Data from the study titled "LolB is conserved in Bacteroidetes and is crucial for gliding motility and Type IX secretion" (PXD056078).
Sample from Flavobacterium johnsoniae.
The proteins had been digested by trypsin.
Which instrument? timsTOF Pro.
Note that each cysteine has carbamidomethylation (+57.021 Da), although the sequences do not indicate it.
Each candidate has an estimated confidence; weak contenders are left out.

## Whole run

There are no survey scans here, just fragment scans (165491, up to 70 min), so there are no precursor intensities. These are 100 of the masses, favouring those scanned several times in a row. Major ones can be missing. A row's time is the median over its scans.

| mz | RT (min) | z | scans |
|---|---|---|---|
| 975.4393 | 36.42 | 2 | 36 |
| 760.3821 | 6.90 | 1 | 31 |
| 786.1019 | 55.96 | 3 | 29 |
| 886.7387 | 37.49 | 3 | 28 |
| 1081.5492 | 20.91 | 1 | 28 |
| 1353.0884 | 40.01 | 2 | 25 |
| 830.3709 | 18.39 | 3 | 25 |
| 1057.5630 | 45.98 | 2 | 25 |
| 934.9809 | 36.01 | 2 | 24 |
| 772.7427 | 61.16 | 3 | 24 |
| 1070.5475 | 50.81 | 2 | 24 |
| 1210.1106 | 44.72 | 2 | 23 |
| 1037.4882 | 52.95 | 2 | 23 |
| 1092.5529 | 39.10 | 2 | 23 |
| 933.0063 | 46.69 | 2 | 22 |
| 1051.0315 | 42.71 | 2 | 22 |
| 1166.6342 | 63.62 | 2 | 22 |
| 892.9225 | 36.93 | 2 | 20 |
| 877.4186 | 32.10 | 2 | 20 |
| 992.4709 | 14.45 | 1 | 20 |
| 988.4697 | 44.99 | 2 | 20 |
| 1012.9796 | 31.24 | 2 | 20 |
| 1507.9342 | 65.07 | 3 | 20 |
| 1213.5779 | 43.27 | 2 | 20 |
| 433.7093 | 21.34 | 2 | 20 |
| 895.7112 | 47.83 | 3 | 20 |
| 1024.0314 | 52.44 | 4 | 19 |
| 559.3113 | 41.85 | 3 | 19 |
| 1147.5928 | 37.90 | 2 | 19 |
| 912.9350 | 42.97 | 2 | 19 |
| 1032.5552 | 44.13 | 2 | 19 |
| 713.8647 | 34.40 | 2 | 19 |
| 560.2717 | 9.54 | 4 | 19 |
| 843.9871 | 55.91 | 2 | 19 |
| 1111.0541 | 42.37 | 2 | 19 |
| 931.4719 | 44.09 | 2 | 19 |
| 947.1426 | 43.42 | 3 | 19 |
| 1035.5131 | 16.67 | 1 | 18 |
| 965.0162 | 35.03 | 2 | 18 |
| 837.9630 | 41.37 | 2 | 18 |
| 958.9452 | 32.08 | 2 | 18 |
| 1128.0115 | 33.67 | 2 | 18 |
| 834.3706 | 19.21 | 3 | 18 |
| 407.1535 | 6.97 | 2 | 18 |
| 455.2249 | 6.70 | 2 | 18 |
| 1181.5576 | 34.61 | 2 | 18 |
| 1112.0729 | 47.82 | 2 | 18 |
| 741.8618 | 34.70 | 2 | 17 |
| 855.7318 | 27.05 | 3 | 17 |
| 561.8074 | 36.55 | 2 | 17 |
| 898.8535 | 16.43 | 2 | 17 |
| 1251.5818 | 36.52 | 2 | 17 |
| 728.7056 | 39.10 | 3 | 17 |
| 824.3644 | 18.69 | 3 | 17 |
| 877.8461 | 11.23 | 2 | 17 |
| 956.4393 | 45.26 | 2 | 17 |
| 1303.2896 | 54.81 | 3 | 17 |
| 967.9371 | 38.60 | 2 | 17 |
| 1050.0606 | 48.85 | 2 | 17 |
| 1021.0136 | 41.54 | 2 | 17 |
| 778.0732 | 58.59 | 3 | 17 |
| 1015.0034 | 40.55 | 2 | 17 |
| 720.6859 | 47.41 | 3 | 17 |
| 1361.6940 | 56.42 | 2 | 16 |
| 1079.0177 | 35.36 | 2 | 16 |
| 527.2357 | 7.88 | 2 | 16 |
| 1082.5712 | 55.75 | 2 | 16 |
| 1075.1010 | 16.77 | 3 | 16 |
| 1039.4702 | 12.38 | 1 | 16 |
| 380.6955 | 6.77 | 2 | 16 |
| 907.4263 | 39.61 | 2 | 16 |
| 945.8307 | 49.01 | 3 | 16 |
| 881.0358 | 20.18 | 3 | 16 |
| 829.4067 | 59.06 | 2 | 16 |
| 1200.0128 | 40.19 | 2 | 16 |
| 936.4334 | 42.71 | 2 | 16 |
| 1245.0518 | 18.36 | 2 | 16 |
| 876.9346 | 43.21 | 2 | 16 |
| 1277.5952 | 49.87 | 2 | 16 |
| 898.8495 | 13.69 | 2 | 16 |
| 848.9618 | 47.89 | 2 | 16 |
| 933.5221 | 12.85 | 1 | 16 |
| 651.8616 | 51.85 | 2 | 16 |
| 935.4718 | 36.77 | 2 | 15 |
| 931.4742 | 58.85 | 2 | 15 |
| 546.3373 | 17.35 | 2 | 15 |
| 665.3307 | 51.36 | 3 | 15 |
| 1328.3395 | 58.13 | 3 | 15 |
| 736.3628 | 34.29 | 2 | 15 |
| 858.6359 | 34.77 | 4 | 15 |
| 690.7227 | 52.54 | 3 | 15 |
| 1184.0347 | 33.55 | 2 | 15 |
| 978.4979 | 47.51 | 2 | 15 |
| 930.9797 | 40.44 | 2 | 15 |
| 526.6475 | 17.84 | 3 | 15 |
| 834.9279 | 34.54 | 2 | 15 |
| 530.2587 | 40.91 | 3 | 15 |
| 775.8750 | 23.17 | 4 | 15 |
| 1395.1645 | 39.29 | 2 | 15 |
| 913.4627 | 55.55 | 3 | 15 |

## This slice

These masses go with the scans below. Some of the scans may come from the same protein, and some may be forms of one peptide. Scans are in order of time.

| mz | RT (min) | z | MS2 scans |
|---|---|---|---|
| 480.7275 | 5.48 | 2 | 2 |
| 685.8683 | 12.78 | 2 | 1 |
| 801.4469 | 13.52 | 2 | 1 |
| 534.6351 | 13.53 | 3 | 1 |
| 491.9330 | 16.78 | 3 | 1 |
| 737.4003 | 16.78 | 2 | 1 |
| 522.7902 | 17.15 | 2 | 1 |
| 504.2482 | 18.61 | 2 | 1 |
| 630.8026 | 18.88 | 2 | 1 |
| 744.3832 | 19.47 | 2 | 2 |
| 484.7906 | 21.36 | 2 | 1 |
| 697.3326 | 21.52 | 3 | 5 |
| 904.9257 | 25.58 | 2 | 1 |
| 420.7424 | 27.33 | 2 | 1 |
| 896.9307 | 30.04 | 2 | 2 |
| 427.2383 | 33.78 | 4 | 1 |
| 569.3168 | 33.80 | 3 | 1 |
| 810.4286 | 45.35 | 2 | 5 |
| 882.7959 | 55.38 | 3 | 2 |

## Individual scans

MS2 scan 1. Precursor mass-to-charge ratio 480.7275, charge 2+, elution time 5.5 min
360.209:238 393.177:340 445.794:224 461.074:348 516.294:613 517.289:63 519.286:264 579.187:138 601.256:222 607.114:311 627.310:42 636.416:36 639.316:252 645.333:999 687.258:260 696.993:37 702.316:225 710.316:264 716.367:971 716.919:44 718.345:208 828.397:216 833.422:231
Peak labels:
| m/z | ion |
|---|---|
| 516.29 | y(4) |
| 645.33 | y(5) |
| 716.37 | y(6) |
| 687.26 | b(6) |
| 627.31 | y(5)-H2O |
| 828.40 | y(7)-NH3 |
Proposed peptides:
- DEAENQVR, 0.90
Source protein: Membrane fusion protein, multidrug efflux system (SAMN05444388_102477, A0A1M5JDU9)

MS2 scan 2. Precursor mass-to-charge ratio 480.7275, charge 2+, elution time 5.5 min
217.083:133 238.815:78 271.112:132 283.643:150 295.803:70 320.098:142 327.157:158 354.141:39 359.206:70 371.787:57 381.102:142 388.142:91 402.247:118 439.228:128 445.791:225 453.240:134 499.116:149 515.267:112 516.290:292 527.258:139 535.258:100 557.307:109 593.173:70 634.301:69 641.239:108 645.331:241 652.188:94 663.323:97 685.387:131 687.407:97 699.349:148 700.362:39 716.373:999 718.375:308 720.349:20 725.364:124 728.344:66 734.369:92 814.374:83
The same precursor as scan 1 and at about the same time. The peaks in common include that scan's y(4), y(5) and y(6).
Peak labels:
| m/z | ion |
|---|---|
| 402.25 | y(3) |
| 516.29 | y(4) |
| 645.33 | y(5) |
| 716.37 | y(6) |
| 699.35 | y(6)-NH3 |
| 217.08 | a(2) |
Proposed peptides:
- DEAENQVR, 0.90
Source protein: Membrane fusion protein, multidrug efflux system (SAMN05444388_102477, A0A1M5JDU9)

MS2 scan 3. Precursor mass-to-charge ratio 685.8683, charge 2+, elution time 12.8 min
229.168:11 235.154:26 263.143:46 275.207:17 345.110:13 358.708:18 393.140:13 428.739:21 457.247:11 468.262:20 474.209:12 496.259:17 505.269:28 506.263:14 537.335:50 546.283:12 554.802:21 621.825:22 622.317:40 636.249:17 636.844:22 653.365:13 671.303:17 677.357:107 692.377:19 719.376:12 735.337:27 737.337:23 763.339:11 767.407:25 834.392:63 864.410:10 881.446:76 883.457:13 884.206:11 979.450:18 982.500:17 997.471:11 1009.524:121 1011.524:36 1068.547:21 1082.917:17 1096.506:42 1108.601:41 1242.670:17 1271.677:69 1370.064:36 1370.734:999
Peak labels:
| m/z | ion |
|---|---|
| 275.21 | y(2) |
| 537.34 | y(4) |
| 881.45 | y(7) |
| 1009.52 | y(8) |
| 505.27 | y(8)^2+ |
| 1108.60 | y(9) |
| 554.80 | y(9)^2+ |
| 1271.68 | y(10) |
| 263.14 | b(2) |
| 719.38 | b(6) |
| 834.39 | b(7) |
| 997.47 | b(8) |
| 864.41 | y(7)-NH3 |
| 496.26 | y(8)-H2O^2+ |
| 546.28 | y(9)-NH3^2+ |
| 979.45 | b(8)-H2O |
| 677.36 | precursor-NH3^2+ |
| 1370.73 | precursor |
| 393.14 | internal-NDY |
| 506.26 | internal-YVKD |
Proposed peptides:
- VYVKDNDYVKK, 0.99
Source protein: Membrane fusion protein, multidrug efflux system (SAMN05444388_102477, A0A1M5JDU9)

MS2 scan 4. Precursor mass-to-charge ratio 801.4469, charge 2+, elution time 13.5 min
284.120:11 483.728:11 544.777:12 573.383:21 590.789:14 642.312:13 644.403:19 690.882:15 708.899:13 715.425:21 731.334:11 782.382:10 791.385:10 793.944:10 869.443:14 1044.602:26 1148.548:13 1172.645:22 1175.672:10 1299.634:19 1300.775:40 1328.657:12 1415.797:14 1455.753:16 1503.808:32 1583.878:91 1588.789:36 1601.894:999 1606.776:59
Peak labels:
| m/z | ion |
|---|---|
| 573.38 | y(5) |
| 644.40 | y(6) |
| 1044.60 | y(10) |
| 1172.65 | y(11) |
| 1300.78 | y(12) |
| 1415.80 | y(13) |
| 1455.75 | b(14) |
| 284.12 | b(3)-H2O |
| 642.31 | b(6)-NH3 |
| 869.44 | b(8)-H2O |
Proposed peptides:
- VSDKQTEVAAANIKK, 0.90
Source protein: Membrane fusion protein, multidrug efflux system (SAMN05444388_102477, A0A1M5JDU9)

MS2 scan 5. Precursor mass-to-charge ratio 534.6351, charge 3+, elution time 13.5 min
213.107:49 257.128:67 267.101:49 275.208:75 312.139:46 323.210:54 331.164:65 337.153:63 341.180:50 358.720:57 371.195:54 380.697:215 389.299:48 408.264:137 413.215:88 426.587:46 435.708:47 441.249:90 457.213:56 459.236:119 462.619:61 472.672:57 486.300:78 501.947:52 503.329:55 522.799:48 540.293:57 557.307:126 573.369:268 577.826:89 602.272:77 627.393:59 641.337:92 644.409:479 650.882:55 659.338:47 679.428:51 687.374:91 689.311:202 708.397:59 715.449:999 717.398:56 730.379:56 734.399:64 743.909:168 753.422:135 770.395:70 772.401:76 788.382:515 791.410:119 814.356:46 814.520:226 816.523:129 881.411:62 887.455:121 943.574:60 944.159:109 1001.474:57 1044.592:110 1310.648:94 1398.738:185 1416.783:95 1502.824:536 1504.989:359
The same neutral mass as scan 4, in a different charge state and at about the same time. Shared peaks include scan 4's y(5), y(6) and y(10).
Peak labels:
| m/z | ion |
|---|---|
| 275.21 | y(2) |
| 573.37 | y(5) |
| 644.41 | y(6) |
| 715.45 | y(7) |
| 814.52 | y(8) |
| 943.57 | y(9) |
| 1044.59 | y(10) |
| 522.80 | y(10)^2+ |
| 650.88 | y(12)^2+ |
| 708.40 | y(13)^2+ |
| 1502.82 | y(14) |
| 659.34 | b(6) |
| 788.38 | b(7) |
| 887.46 | b(8) |
| 627.39 | y(6)-NH3 |
| 577.83 | y(11)-H2O^2+ |
| 1398.74 | y(13)-NH3 |
| 641.34 | b(6)-H2O |
| 435.71 | b(8)-NH3^2+ |
| 1310.65 | b(13)-NH3 |
| 331.16 | internal-SDK |
| 371.20 | internal-EVAA |
Proposed peptides:
- VSDKQTEVAAANIKK, 0.99
Source protein: Membrane fusion protein, multidrug efflux system (SAMN05444388_102477, A0A1M5JDU9)

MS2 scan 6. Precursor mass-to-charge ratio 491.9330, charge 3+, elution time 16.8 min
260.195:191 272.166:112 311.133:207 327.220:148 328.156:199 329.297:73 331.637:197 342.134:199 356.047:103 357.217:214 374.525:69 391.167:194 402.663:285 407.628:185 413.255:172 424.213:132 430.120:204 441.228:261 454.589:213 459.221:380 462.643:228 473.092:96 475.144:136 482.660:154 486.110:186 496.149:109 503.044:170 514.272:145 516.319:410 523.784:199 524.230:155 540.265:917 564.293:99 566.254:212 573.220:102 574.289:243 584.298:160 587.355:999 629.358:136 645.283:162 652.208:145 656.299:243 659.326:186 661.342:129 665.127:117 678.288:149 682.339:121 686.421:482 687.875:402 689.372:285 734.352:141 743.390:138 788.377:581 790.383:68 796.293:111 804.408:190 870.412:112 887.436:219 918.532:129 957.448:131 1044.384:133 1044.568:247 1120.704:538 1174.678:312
Compared with scan 5, this peptide measures about 128.11 Da lighter. Recurring here: scan 5's b(6), b(7) and b(8). Shifted by that mass: scan 5's y(7) to 587.36 (y(6) here), y(8) to 686.42 (y(7) here).
Peak labels:
| m/z | ion |
|---|---|
| 260.20 | y(2) |
| 516.32 | y(5) |
| 587.36 | y(6) |
| 686.42 | y(7) |
| 1044.57 | y(10) |
| 687.88 | y(13)^2+ |
| 659.33 | b(6) |
| 788.38 | b(7) |
| 887.44 | b(8) |
| 357.22 | y(3)-NH3 |
| 514.27 | y(10)-NH3^2+ |
| 870.41 | b(8)-NH3 |
| 459.22 | internal-SDKQ |
Proposed peptides:
- VSDKQTEVAAANIK, 0.99
Source protein: Membrane fusion protein, multidrug efflux system (SAMN05444388_102477, A0A1M5JDU9)

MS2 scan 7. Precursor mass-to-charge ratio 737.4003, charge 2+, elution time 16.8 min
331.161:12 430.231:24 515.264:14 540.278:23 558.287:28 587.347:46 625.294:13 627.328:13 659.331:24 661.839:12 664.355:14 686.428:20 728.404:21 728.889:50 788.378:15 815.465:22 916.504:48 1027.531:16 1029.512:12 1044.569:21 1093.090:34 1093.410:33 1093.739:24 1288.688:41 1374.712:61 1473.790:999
Same neutral mass as scan 6, at another charge and at about the same time. Recurring here: that scan's b(6), b(7), y(6), y(7) and y(10).
Peak labels:
| m/z | ion |
|---|---|
| 587.35 | y(6) |
| 686.43 | y(7) |
| 815.47 | y(8) |
| 916.50 | y(9) |
| 1044.57 | y(10) |
| 1374.71 | y(13) |
| 430.23 | b(4) |
| 558.29 | b(5) |
| 659.33 | b(6) |
| 788.38 | b(7) |
| 1029.51 | b(10) |
| 515.26 | b(10)^2+ |
| 664.36 | b(13)^2+ |
| 1027.53 | y(10)-NH3 |
| 540.28 | b(5)-H2O |
| 728.40 | precursor-H2O^2+ |
| 728.89 | precursor-NH3^2+ |
| 1473.79 | precursor |
| 331.16 | internal-SDK |
Proposed peptides:
- VSDKQTEVAAANIK, 0.99
Source protein: Membrane fusion protein, multidrug efflux system (SAMN05444388_102477, A0A1M5JDU9)

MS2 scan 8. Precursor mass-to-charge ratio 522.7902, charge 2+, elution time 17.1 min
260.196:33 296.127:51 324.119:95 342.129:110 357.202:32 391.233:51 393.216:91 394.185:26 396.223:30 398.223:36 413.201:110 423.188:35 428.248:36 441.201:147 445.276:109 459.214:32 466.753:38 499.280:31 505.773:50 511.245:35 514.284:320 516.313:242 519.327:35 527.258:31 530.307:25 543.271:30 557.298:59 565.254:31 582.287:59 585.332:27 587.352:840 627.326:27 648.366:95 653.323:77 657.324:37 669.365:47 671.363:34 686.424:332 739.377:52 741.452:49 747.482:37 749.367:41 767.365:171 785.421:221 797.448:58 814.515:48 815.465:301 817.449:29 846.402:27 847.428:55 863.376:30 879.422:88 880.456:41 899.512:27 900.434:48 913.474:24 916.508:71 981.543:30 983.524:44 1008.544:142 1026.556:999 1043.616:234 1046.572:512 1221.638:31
Relative to scan 6, this peptide measures about 429.21 Da lighter. The peaks in common include that scan's y(2), y(5), y(6) and y(7).
Peak labels:
| m/z | ion |
|---|---|
| 260.20 | y(2) |
| 445.28 | y(4) |
| 516.31 | y(5) |
| 587.35 | y(6) |
| 686.42 | y(7) |
| 815.47 | y(8) |
| 916.51 | y(9) |
| 428.25 | y(4)-NH3 |
| 797.45 | y(8)-H2O |
| 342.13 | b(3)-NH3 |
| 441.20 | b(4)-NH3 |
| 511.25 | b(5)-H2O |
| 582.29 | b(6)-H2O |
| 653.32 | b(7)-H2O |
| 767.37 | b(8)-H2O |
| 880.46 | b(9)-H2O |
Proposed peptides:
- QTEVAAANIK, 0.99
Source protein: Membrane fusion protein, multidrug efflux system (SAMN05444388_102477, A0A1M5JDU9)

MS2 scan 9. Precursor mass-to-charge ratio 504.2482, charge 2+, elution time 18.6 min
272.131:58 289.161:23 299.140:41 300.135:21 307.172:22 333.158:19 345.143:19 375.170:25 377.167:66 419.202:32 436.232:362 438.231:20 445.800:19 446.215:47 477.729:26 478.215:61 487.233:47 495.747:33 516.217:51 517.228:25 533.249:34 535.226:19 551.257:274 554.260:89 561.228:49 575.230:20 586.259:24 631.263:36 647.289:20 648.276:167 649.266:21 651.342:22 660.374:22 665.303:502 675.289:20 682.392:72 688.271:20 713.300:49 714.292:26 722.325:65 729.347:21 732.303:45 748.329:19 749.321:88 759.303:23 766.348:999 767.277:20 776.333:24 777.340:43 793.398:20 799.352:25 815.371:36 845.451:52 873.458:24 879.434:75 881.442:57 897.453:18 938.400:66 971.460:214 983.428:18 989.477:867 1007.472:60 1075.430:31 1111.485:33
Peak labels:
| m/z | ion |
|---|---|
| 289.16 | y(2) |
| 436.23 | y(3) |
| 551.26 | y(4) |
| 665.30 | y(5) |
| 333.16 | y(5)^2+ |
| 766.35 | y(6) |
| 879.43 | y(7) |
| 272.13 | y(2)-NH3 |
| 419.20 | y(3)-NH3 |
| 533.25 | y(4)-H2O |
| 647.29 | y(5)-H2O |
| 648.28 | y(5)-NH3 |
| 748.33 | y(6)-H2O |
| 749.32 | y(6)-NH3 |
| 375.17 | y(6)-NH3^2+ |
| 554.26 | b(5)-H2O |
| 815.37 | b(7)-H2O |
Proposed peptides:
- QLTNDFNR, 0.99
Source protein: Membrane fusion protein, multidrug efflux system (SAMN05444388_102477, A0A1M5JDU9)

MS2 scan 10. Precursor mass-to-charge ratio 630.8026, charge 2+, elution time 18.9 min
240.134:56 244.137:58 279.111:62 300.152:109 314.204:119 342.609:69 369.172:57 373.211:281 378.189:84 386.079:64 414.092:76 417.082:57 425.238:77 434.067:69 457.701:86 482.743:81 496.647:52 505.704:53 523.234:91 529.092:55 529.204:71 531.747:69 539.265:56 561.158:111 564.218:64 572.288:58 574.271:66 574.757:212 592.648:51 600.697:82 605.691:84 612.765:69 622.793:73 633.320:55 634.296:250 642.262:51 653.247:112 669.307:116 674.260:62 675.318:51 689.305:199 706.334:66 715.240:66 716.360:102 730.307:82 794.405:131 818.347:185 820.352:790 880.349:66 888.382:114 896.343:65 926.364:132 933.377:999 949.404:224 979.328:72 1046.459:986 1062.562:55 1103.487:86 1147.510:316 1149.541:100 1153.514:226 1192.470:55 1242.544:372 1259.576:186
Peak labels:
| m/z | ion |
|---|---|
| 373.21 | y(3) |
| 689.31 | y(6) |
| 818.35 | y(7) |
| 933.38 | y(8) |
| 1046.46 | y(9) |
| 1147.51 | y(10) |
| 572.29 | b(5) |
| 888.38 | b(8) |
| 425.24 | b(4)-H2O |
Proposed peptides:
- ITIDESNDPEK, 0.99
Source protein: Membrane fusion protein, multidrug efflux system (SAMN05444388_102477, A0A1M5JDU9)

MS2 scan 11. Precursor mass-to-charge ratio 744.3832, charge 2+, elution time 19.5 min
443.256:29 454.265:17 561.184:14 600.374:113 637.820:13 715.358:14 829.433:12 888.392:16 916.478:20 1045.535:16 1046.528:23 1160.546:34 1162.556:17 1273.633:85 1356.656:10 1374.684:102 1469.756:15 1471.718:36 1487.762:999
Against scan 10, the neutral mass is about 227.16 Da heavier. Recurring here: scan 10's b(8). Shifted by that mass: that scan's y(3) to 600.37 (y(5) here), y(6) to 916.48 (y(8) here), y(8) to 1160.55 (y(10) here), y(9) to 1273.63 (y(11) here), y(10) to 1374.68 (y(12) here).
Peak labels:
| m/z | ion |
|---|---|
| 600.37 | y(5) |
| 916.48 | y(8) |
| 1045.54 | y(9) |
| 1160.55 | y(10) |
| 1273.63 | y(11) |
| 1374.68 | y(12) |
| 443.26 | b(4) |
| 888.39 | b(8) |
| 1356.66 | y(12)-H2O |
| 1487.76 | precursor |
| 454.27 | internal-PEKV |
Proposed peptides:
- ITIDESNDPEKVK, 0.99
Source protein: Membrane fusion protein, multidrug efflux system (SAMN05444388_102477, A0A1M5JDU9)

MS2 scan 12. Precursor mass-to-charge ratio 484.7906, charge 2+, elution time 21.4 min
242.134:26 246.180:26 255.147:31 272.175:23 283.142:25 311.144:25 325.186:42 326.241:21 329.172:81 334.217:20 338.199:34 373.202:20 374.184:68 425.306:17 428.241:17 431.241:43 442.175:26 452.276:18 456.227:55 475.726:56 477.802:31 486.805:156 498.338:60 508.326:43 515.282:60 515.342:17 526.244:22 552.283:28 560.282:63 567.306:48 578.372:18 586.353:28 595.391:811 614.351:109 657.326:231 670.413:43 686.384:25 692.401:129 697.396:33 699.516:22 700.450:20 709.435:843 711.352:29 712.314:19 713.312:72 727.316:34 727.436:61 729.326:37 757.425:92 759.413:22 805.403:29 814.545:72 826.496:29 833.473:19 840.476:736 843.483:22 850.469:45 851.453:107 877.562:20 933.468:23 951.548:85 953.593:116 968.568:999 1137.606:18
Peak labels:
| m/z | ion |
|---|---|
| 272.18 | y(2) |
| 498.34 | y(4) |
| 595.39 | y(5) |
| 709.44 | y(6) |
| 840.48 | y(7) |
| 374.18 | b(3) |
| 697.40 | b(6) |
| 255.15 | y(2)-NH3 |
| 578.37 | y(5)-NH3 |
| 692.40 | y(6)-NH3 |
| 242.13 | b(2)-H2O |
| 968.57 | precursor |
| 325.19 | internal-NPI |
| 456.23 | internal-MNPI |
Proposed peptides:
- KMNPIIPR, 0.99
Source protein: Membrane fusion protein, multidrug efflux system (SAMN05444388_102477, A0A1M5JDU9)

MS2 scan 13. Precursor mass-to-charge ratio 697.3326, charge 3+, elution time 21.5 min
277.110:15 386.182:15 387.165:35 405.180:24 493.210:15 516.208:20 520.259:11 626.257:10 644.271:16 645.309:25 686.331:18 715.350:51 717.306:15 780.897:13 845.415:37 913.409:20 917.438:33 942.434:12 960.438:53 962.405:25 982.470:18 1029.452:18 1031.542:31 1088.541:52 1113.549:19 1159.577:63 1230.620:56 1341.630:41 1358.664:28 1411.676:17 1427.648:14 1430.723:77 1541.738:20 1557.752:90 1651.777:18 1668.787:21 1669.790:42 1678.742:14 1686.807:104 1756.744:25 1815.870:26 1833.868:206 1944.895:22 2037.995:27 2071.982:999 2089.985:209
Peak labels:
| m/z | ion |
|---|---|
| 845.42 | y(7) |
| 960.44 | y(8) |
| 1088.54 | y(9) |
| 1159.58 | y(10) |
| 1230.62 | y(11) |
| 1358.66 | y(12) |
| 715.35 | y(13)^2+ |
| 1557.75 | y(14) |
| 1686.81 | y(15) |
| 1833.87 | y(16) |
| 917.44 | y(16)^2+ |
| 942.43 | y(8)-H2O |
| 1341.63 | y(12)-NH3 |
| 1411.68 | y(13)-H2O |
| 1668.79 | y(15)-H2O |
| 1669.79 | y(15)-NH3 |
| 1815.87 | y(16)-H2O |
| 1944.90 | y(17)-NH3 |
| 386.18 | b(3)-H2O |
| 387.17 | b(3)-NH3 |
| 516.21 | b(4)-NH3 |
| 644.27 | b(5)-NH3 |
| 913.41 | b(8)-H2O |
| 1113.55 | b(10)-NH3 |
| 1427.65 | b(13)-H2O |
| 2089.99 | precursor |
| 405.18 | internal-QFE |
Proposed peptides:
- QQFEQAQAAKDEAENQVR, 0.99
Source protein: Membrane fusion protein, multidrug efflux system (SAMN05444388_102477, A0A1M5JDU9)

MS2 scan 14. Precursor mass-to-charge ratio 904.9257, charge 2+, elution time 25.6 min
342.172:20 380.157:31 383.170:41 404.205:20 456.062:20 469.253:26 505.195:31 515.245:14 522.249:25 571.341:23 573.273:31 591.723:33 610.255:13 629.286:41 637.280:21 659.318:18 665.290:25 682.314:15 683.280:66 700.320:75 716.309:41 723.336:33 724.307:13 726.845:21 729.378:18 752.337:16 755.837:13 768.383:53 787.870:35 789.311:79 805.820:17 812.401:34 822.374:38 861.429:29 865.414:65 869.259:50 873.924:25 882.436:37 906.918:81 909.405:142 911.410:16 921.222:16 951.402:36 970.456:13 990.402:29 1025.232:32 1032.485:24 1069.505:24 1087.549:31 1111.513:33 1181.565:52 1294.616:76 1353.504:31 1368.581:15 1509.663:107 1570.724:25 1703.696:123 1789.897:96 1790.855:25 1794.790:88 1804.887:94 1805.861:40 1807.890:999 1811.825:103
Peak labels:
| m/z | ion |
|---|---|
| 822.37 | y(7) |
| 909.41 | y(8) |
| 1294.62 | y(12) |
| 726.85 | y(14)^2+ |
| 515.25 | b(6) |
| 629.29 | b(7) |
| 700.32 | b(8) |
| 682.31 | b(8)-H2O |
| 882.44 | b(10)-H2O |
| 970.46 | b(11)-NH3 |
| 1069.51 | b(12)-NH3 |
| 1570.72 | b(17)-CH4SO |
Proposed peptides:
- ADIGSANASISVSDAQM[Oxidation]R, 0.90
Source protein: Membrane fusion protein, multidrug efflux system (SAMN05444388_102477, A0A1M5JDU9)

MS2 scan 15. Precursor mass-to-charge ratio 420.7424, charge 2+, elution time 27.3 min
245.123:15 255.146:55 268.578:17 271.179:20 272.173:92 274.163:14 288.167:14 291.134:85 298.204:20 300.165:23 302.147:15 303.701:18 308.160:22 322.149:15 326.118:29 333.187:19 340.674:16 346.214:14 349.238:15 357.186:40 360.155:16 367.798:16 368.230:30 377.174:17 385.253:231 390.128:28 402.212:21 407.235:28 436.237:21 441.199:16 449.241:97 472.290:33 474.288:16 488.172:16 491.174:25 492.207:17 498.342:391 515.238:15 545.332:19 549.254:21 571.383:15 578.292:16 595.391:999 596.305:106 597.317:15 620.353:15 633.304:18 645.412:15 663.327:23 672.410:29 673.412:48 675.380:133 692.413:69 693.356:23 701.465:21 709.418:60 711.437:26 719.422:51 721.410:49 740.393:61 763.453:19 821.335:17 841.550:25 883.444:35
Compared with scan 12, this peptide measures about 128.10 Da lighter. The peaks in common include that scan's y(2), y(4) and y(5).
Peak labels:
| m/z | ion |
|---|---|
| 272.17 | y(2) |
| 385.25 | y(3) |
| 498.34 | y(4) |
| 595.39 | y(5) |
| 298.20 | y(5)^2+ |
| 255.15 | y(2)-NH3 |
| 368.23 | y(3)-NH3 |
| 692.41 | y(6)-NH3 |
| 326.12 | b(3)-NH3 |
Proposed peptides:
- MNPIIPR, 0.99
Source protein: Membrane fusion protein, multidrug efflux system (SAMN05444388_102477, A0A1M5JDU9)

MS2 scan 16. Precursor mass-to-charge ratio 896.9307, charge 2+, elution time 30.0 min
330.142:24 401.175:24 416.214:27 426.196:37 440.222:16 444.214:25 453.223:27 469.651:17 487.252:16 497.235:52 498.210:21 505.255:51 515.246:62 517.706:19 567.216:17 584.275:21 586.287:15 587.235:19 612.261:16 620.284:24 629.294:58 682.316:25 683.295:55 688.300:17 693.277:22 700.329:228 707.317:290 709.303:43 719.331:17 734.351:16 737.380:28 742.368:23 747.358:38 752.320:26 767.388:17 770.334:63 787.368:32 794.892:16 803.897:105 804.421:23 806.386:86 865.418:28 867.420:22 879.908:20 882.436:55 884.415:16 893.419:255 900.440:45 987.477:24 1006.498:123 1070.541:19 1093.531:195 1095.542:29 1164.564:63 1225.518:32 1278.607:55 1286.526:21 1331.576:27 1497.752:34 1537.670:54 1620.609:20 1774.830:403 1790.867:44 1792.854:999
Compared with scan 14, the neutral mass is about 15.99 Da lighter. The peaks in common include scan 14's b(6), b(7) and b(8). Shifted by that mass: scan 14's y(7) to 806.39, y(8) to 893.42, y(12) to 1278.61.
Peak labels:
| m/z | ion |
|---|---|
| 505.26 | y(4) |
| 620.28 | y(5) |
| 707.32 | y(6) |
| 806.39 | y(7) |
| 893.42 | y(8) |
| 1006.50 | y(9) |
| 1093.53 | y(10) |
| 1164.56 | y(11) |
| 1278.61 | y(12) |
| 747.36 | y(15)^2+ |
| 803.90 | y(16)^2+ |
| 444.21 | b(5) |
| 515.25 | b(6) |
| 629.29 | b(7) |
| 700.33 | b(8) |
| 787.37 | b(9) |
| 900.44 | b(10) |
| 987.48 | b(11) |
| 794.89 | y(16)-H2O^2+ |
| 426.20 | b(5)-H2O |
| 497.24 | b(6)-H2O |
| 612.26 | b(7)-NH3 |
| 682.32 | b(8)-H2O |
| 683.30 | b(8)-NH3 |
| 770.33 | b(9)-NH3 |
| 882.44 | b(10)-H2O |
| 416.21 | a(5) |
| 487.25 | a(6) |
| 1792.85 | precursor |
| 330.14 | internal-GSAN |
Proposed peptides:
- ADIGSANASISVSDAQMR, 0.99
Source protein: Membrane fusion protein, multidrug efflux system (SAMN05444388_102477, A0A1M5JDU9)

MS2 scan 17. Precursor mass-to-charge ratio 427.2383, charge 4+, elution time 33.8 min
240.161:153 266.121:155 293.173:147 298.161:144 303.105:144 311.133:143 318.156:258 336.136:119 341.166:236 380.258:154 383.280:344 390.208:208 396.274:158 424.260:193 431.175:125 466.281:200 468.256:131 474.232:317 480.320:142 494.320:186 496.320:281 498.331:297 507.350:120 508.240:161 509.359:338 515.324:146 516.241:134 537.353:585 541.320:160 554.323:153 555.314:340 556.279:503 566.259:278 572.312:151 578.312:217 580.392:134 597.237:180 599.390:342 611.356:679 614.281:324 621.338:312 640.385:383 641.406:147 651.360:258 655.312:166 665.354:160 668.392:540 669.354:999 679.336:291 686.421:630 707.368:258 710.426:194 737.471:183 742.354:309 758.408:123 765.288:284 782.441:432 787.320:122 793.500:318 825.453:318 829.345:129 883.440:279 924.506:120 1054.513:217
Peak labels:
| m/z | ion |
|---|---|
| 496.32 | y(4) |
| 611.36 | y(5) |
| 710.43 | y(6) |
| 825.45 | y(7) |
| 924.51 | y(8) |
| 383.28 | b(3) |
| 537.35 | b(5) |
| 668.39 | b(6) |
| 782.44 | b(7) |
| 651.36 | b(6)-NH3 |
| 509.36 | a(5) |
Proposed peptides:
- LLRPGMNVDVDVHLK, 0.99
Source protein: Membrane fusion protein, multidrug efflux system (SAMN05444388_102477, A0A1M5JDU9)

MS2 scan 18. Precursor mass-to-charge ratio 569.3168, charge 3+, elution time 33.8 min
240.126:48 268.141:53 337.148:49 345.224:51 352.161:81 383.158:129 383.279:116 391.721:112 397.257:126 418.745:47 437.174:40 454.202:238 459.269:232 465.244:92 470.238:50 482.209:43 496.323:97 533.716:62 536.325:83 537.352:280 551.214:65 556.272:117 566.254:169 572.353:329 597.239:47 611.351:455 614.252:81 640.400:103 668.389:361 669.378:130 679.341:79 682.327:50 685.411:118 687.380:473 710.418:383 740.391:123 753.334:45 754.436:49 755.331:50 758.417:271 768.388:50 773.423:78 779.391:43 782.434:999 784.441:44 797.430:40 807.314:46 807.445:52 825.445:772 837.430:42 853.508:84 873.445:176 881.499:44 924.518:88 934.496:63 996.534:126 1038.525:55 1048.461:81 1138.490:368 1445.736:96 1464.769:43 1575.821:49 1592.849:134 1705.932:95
Same neutral mass as scan 17, in a different charge state and at about the same time. Recurring here: scan 17's b(5), b(6), b(7), y(4), y(5), y(6), y(7) and y(8).
Peak labels:
| m/z | ion |
|---|---|
| 397.26 | y(3) |
| 496.32 | y(4) |
| 611.35 | y(5) |
| 710.42 | y(6) |
| 825.45 | y(7) |
| 924.52 | y(8) |
| 740.39 | y(13)^2+ |
| 1592.85 | y(14) |
| 383.28 | b(3) |
| 537.35 | b(5) |
| 668.39 | b(6) |
| 782.43 | b(7) |
| 391.72 | b(7)^2+ |
| 881.50 | b(8) |
| 996.53 | b(9) |
| 807.45 | y(7)-H2O |
| 1575.82 | y(14)-NH3 |
| 640.40 | a(6) |
| 754.44 | a(7) |
| 853.51 | a(8) |
| 1705.93 | precursor |
| 352.16 | internal-DVH |
| 465.24 | internal-DVHL |
Proposed peptides:
- LLRPGMNVDVDVHLK, 0.99
Source protein: Membrane fusion protein, multidrug efflux system (SAMN05444388_102477, A0A1M5JDU9)

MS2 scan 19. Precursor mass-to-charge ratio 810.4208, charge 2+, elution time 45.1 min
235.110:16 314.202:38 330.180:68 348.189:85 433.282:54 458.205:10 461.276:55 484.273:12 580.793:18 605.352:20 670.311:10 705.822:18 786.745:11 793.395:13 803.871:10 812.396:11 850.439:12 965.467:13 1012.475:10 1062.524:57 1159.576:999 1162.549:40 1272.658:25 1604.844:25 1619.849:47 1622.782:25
Peak labels:
| m/z | ion |
|---|---|
| 850.44 | y(8) |
| 965.47 | y(9) |
| 1062.52 | y(10) |
| 1159.58 | y(11) |
| 1272.66 | y(12) |
| 235.11 | b(2) |
| 348.19 | b(3) |
| 461.28 | b(4) |
| 330.18 | b(3)-H2O |
| 433.28 | a(4) |
| 1619.85 | precursor |
Proposed peptides:
- FSLLPPDNATGNFVK, 0.90
Source protein: Membrane fusion protein, multidrug efflux system (SAMN05444388_102477, A0A1M5JDU9)

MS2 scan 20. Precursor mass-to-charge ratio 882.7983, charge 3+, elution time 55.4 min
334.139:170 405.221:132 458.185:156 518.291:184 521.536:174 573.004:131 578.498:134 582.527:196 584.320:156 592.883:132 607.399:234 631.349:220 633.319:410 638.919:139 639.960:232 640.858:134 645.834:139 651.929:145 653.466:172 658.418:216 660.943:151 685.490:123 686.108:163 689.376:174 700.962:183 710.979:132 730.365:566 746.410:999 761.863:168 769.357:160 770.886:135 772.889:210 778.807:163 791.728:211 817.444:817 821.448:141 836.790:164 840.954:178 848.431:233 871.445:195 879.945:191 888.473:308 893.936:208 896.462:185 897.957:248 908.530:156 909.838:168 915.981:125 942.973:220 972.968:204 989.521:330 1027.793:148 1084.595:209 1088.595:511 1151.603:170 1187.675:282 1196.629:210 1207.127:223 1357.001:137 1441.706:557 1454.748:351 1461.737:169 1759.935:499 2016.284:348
Peak labels:
| m/z | ion |
|---|---|
| 518.29 | y(5) |
| 633.32 | y(6) |
| 746.41 | y(7) |
| 817.44 | y(8) |
| 888.47 | y(9) |
| 989.52 | y(10) |
| 1088.60 | y(11) |
| 1187.68 | y(12) |
| 730.37 | b(13)^2+ |
| 879.95 | b(16)^2+ |
| 1207.13 | b(23)^2+ |
| 871.45 | y(9)-NH3 |
| 1084.60 | y(21)-H2O^2+ |
| 1441.71 | b(13)-H2O |
| 770.89 | b(14)-H2O^2+ |
Proposed peptides:
- TMLDVAHLNLSYTVVTAAIDGQVSK, 0.90
Source protein: Membrane fusion protein, multidrug efflux system (SAMN05444388_102477, A0A1M5JDU9)

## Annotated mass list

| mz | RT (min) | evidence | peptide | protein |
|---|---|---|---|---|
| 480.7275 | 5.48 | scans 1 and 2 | DEAENQVR | Membrane fusion protein, multidrug efflux system (A0A1M5JDU9) |
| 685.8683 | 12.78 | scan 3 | VYVKDNDYVKK | Membrane fusion protein, multidrug efflux system (A0A1M5JDU9) |
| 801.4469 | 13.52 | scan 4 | VSDKQTEVAAANIKK | Membrane fusion protein, multidrug efflux system (A0A1M5JDU9) |
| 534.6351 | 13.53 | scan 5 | VSDKQTEVAAANIKK | Membrane fusion protein, multidrug efflux system (A0A1M5JDU9) |
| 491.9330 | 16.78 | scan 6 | VSDKQTEVAAANIK | Membrane fusion protein, multidrug efflux system (A0A1M5JDU9) |
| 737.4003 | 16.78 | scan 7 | VSDKQTEVAAANIK | Membrane fusion protein, multidrug efflux system (A0A1M5JDU9) |
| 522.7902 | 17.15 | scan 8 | QTEVAAANIK | Membrane fusion protein, multidrug efflux system (A0A1M5JDU9) |
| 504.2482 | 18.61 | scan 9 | QLTNDFNR | Membrane fusion protein, multidrug efflux system (A0A1M5JDU9) |
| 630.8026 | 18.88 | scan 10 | ITIDESNDPEK | Membrane fusion protein, multidrug efflux system (A0A1M5JDU9) |
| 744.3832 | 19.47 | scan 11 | ITIDESNDPEKVK | Membrane fusion protein, multidrug efflux system (A0A1M5JDU9) |
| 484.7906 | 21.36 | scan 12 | KMNPIIPR | Membrane fusion protein, multidrug efflux system (A0A1M5JDU9) |
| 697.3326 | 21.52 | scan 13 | QQFEQAQAAKDEAENQVR | Membrane fusion protein, multidrug efflux system (A0A1M5JDU9) |
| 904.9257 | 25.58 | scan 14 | ADIGSANASISVSDAQM[Oxidation]R | Membrane fusion protein, multidrug efflux system (A0A1M5JDU9) |
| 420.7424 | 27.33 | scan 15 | MNPIIPR | Membrane fusion protein, multidrug efflux system (A0A1M5JDU9) |
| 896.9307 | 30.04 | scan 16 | ADIGSANASISVSDAQMR | Membrane fusion protein, multidrug efflux system (A0A1M5JDU9) |
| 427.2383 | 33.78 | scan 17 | LLRPGMNVDVDVHLK | Membrane fusion protein, multidrug efflux system (A0A1M5JDU9) |
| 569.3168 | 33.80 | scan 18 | LLRPGMNVDVDVHLK | Membrane fusion protein, multidrug efflux system (A0A1M5JDU9) |
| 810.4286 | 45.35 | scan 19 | FSLLPPDNATGNFVK | Membrane fusion protein, multidrug efflux system (A0A1M5JDU9) |
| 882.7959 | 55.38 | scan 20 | TMLDVAHLNLSYTVVTAAIDGQVSK | Membrane fusion protein, multidrug efflux system (A0A1M5JDU9) |

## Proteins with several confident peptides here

- Scans 1, 2, 3, 4, 5, 6, 7, 8, 9, 10, 11, 12, 13, 14, 15, 16, 17, 18, 19 and 20: 15 peptides of Membrane fusion protein, multidrug efflux system (SAMN05444388_102477, A0A1M5JDU9). These scans cover residues 46-53, 61-71, 106-123, 138-145, 158-175, 197-211, 214-238, 309-323 and 332-359 of its 359 residues.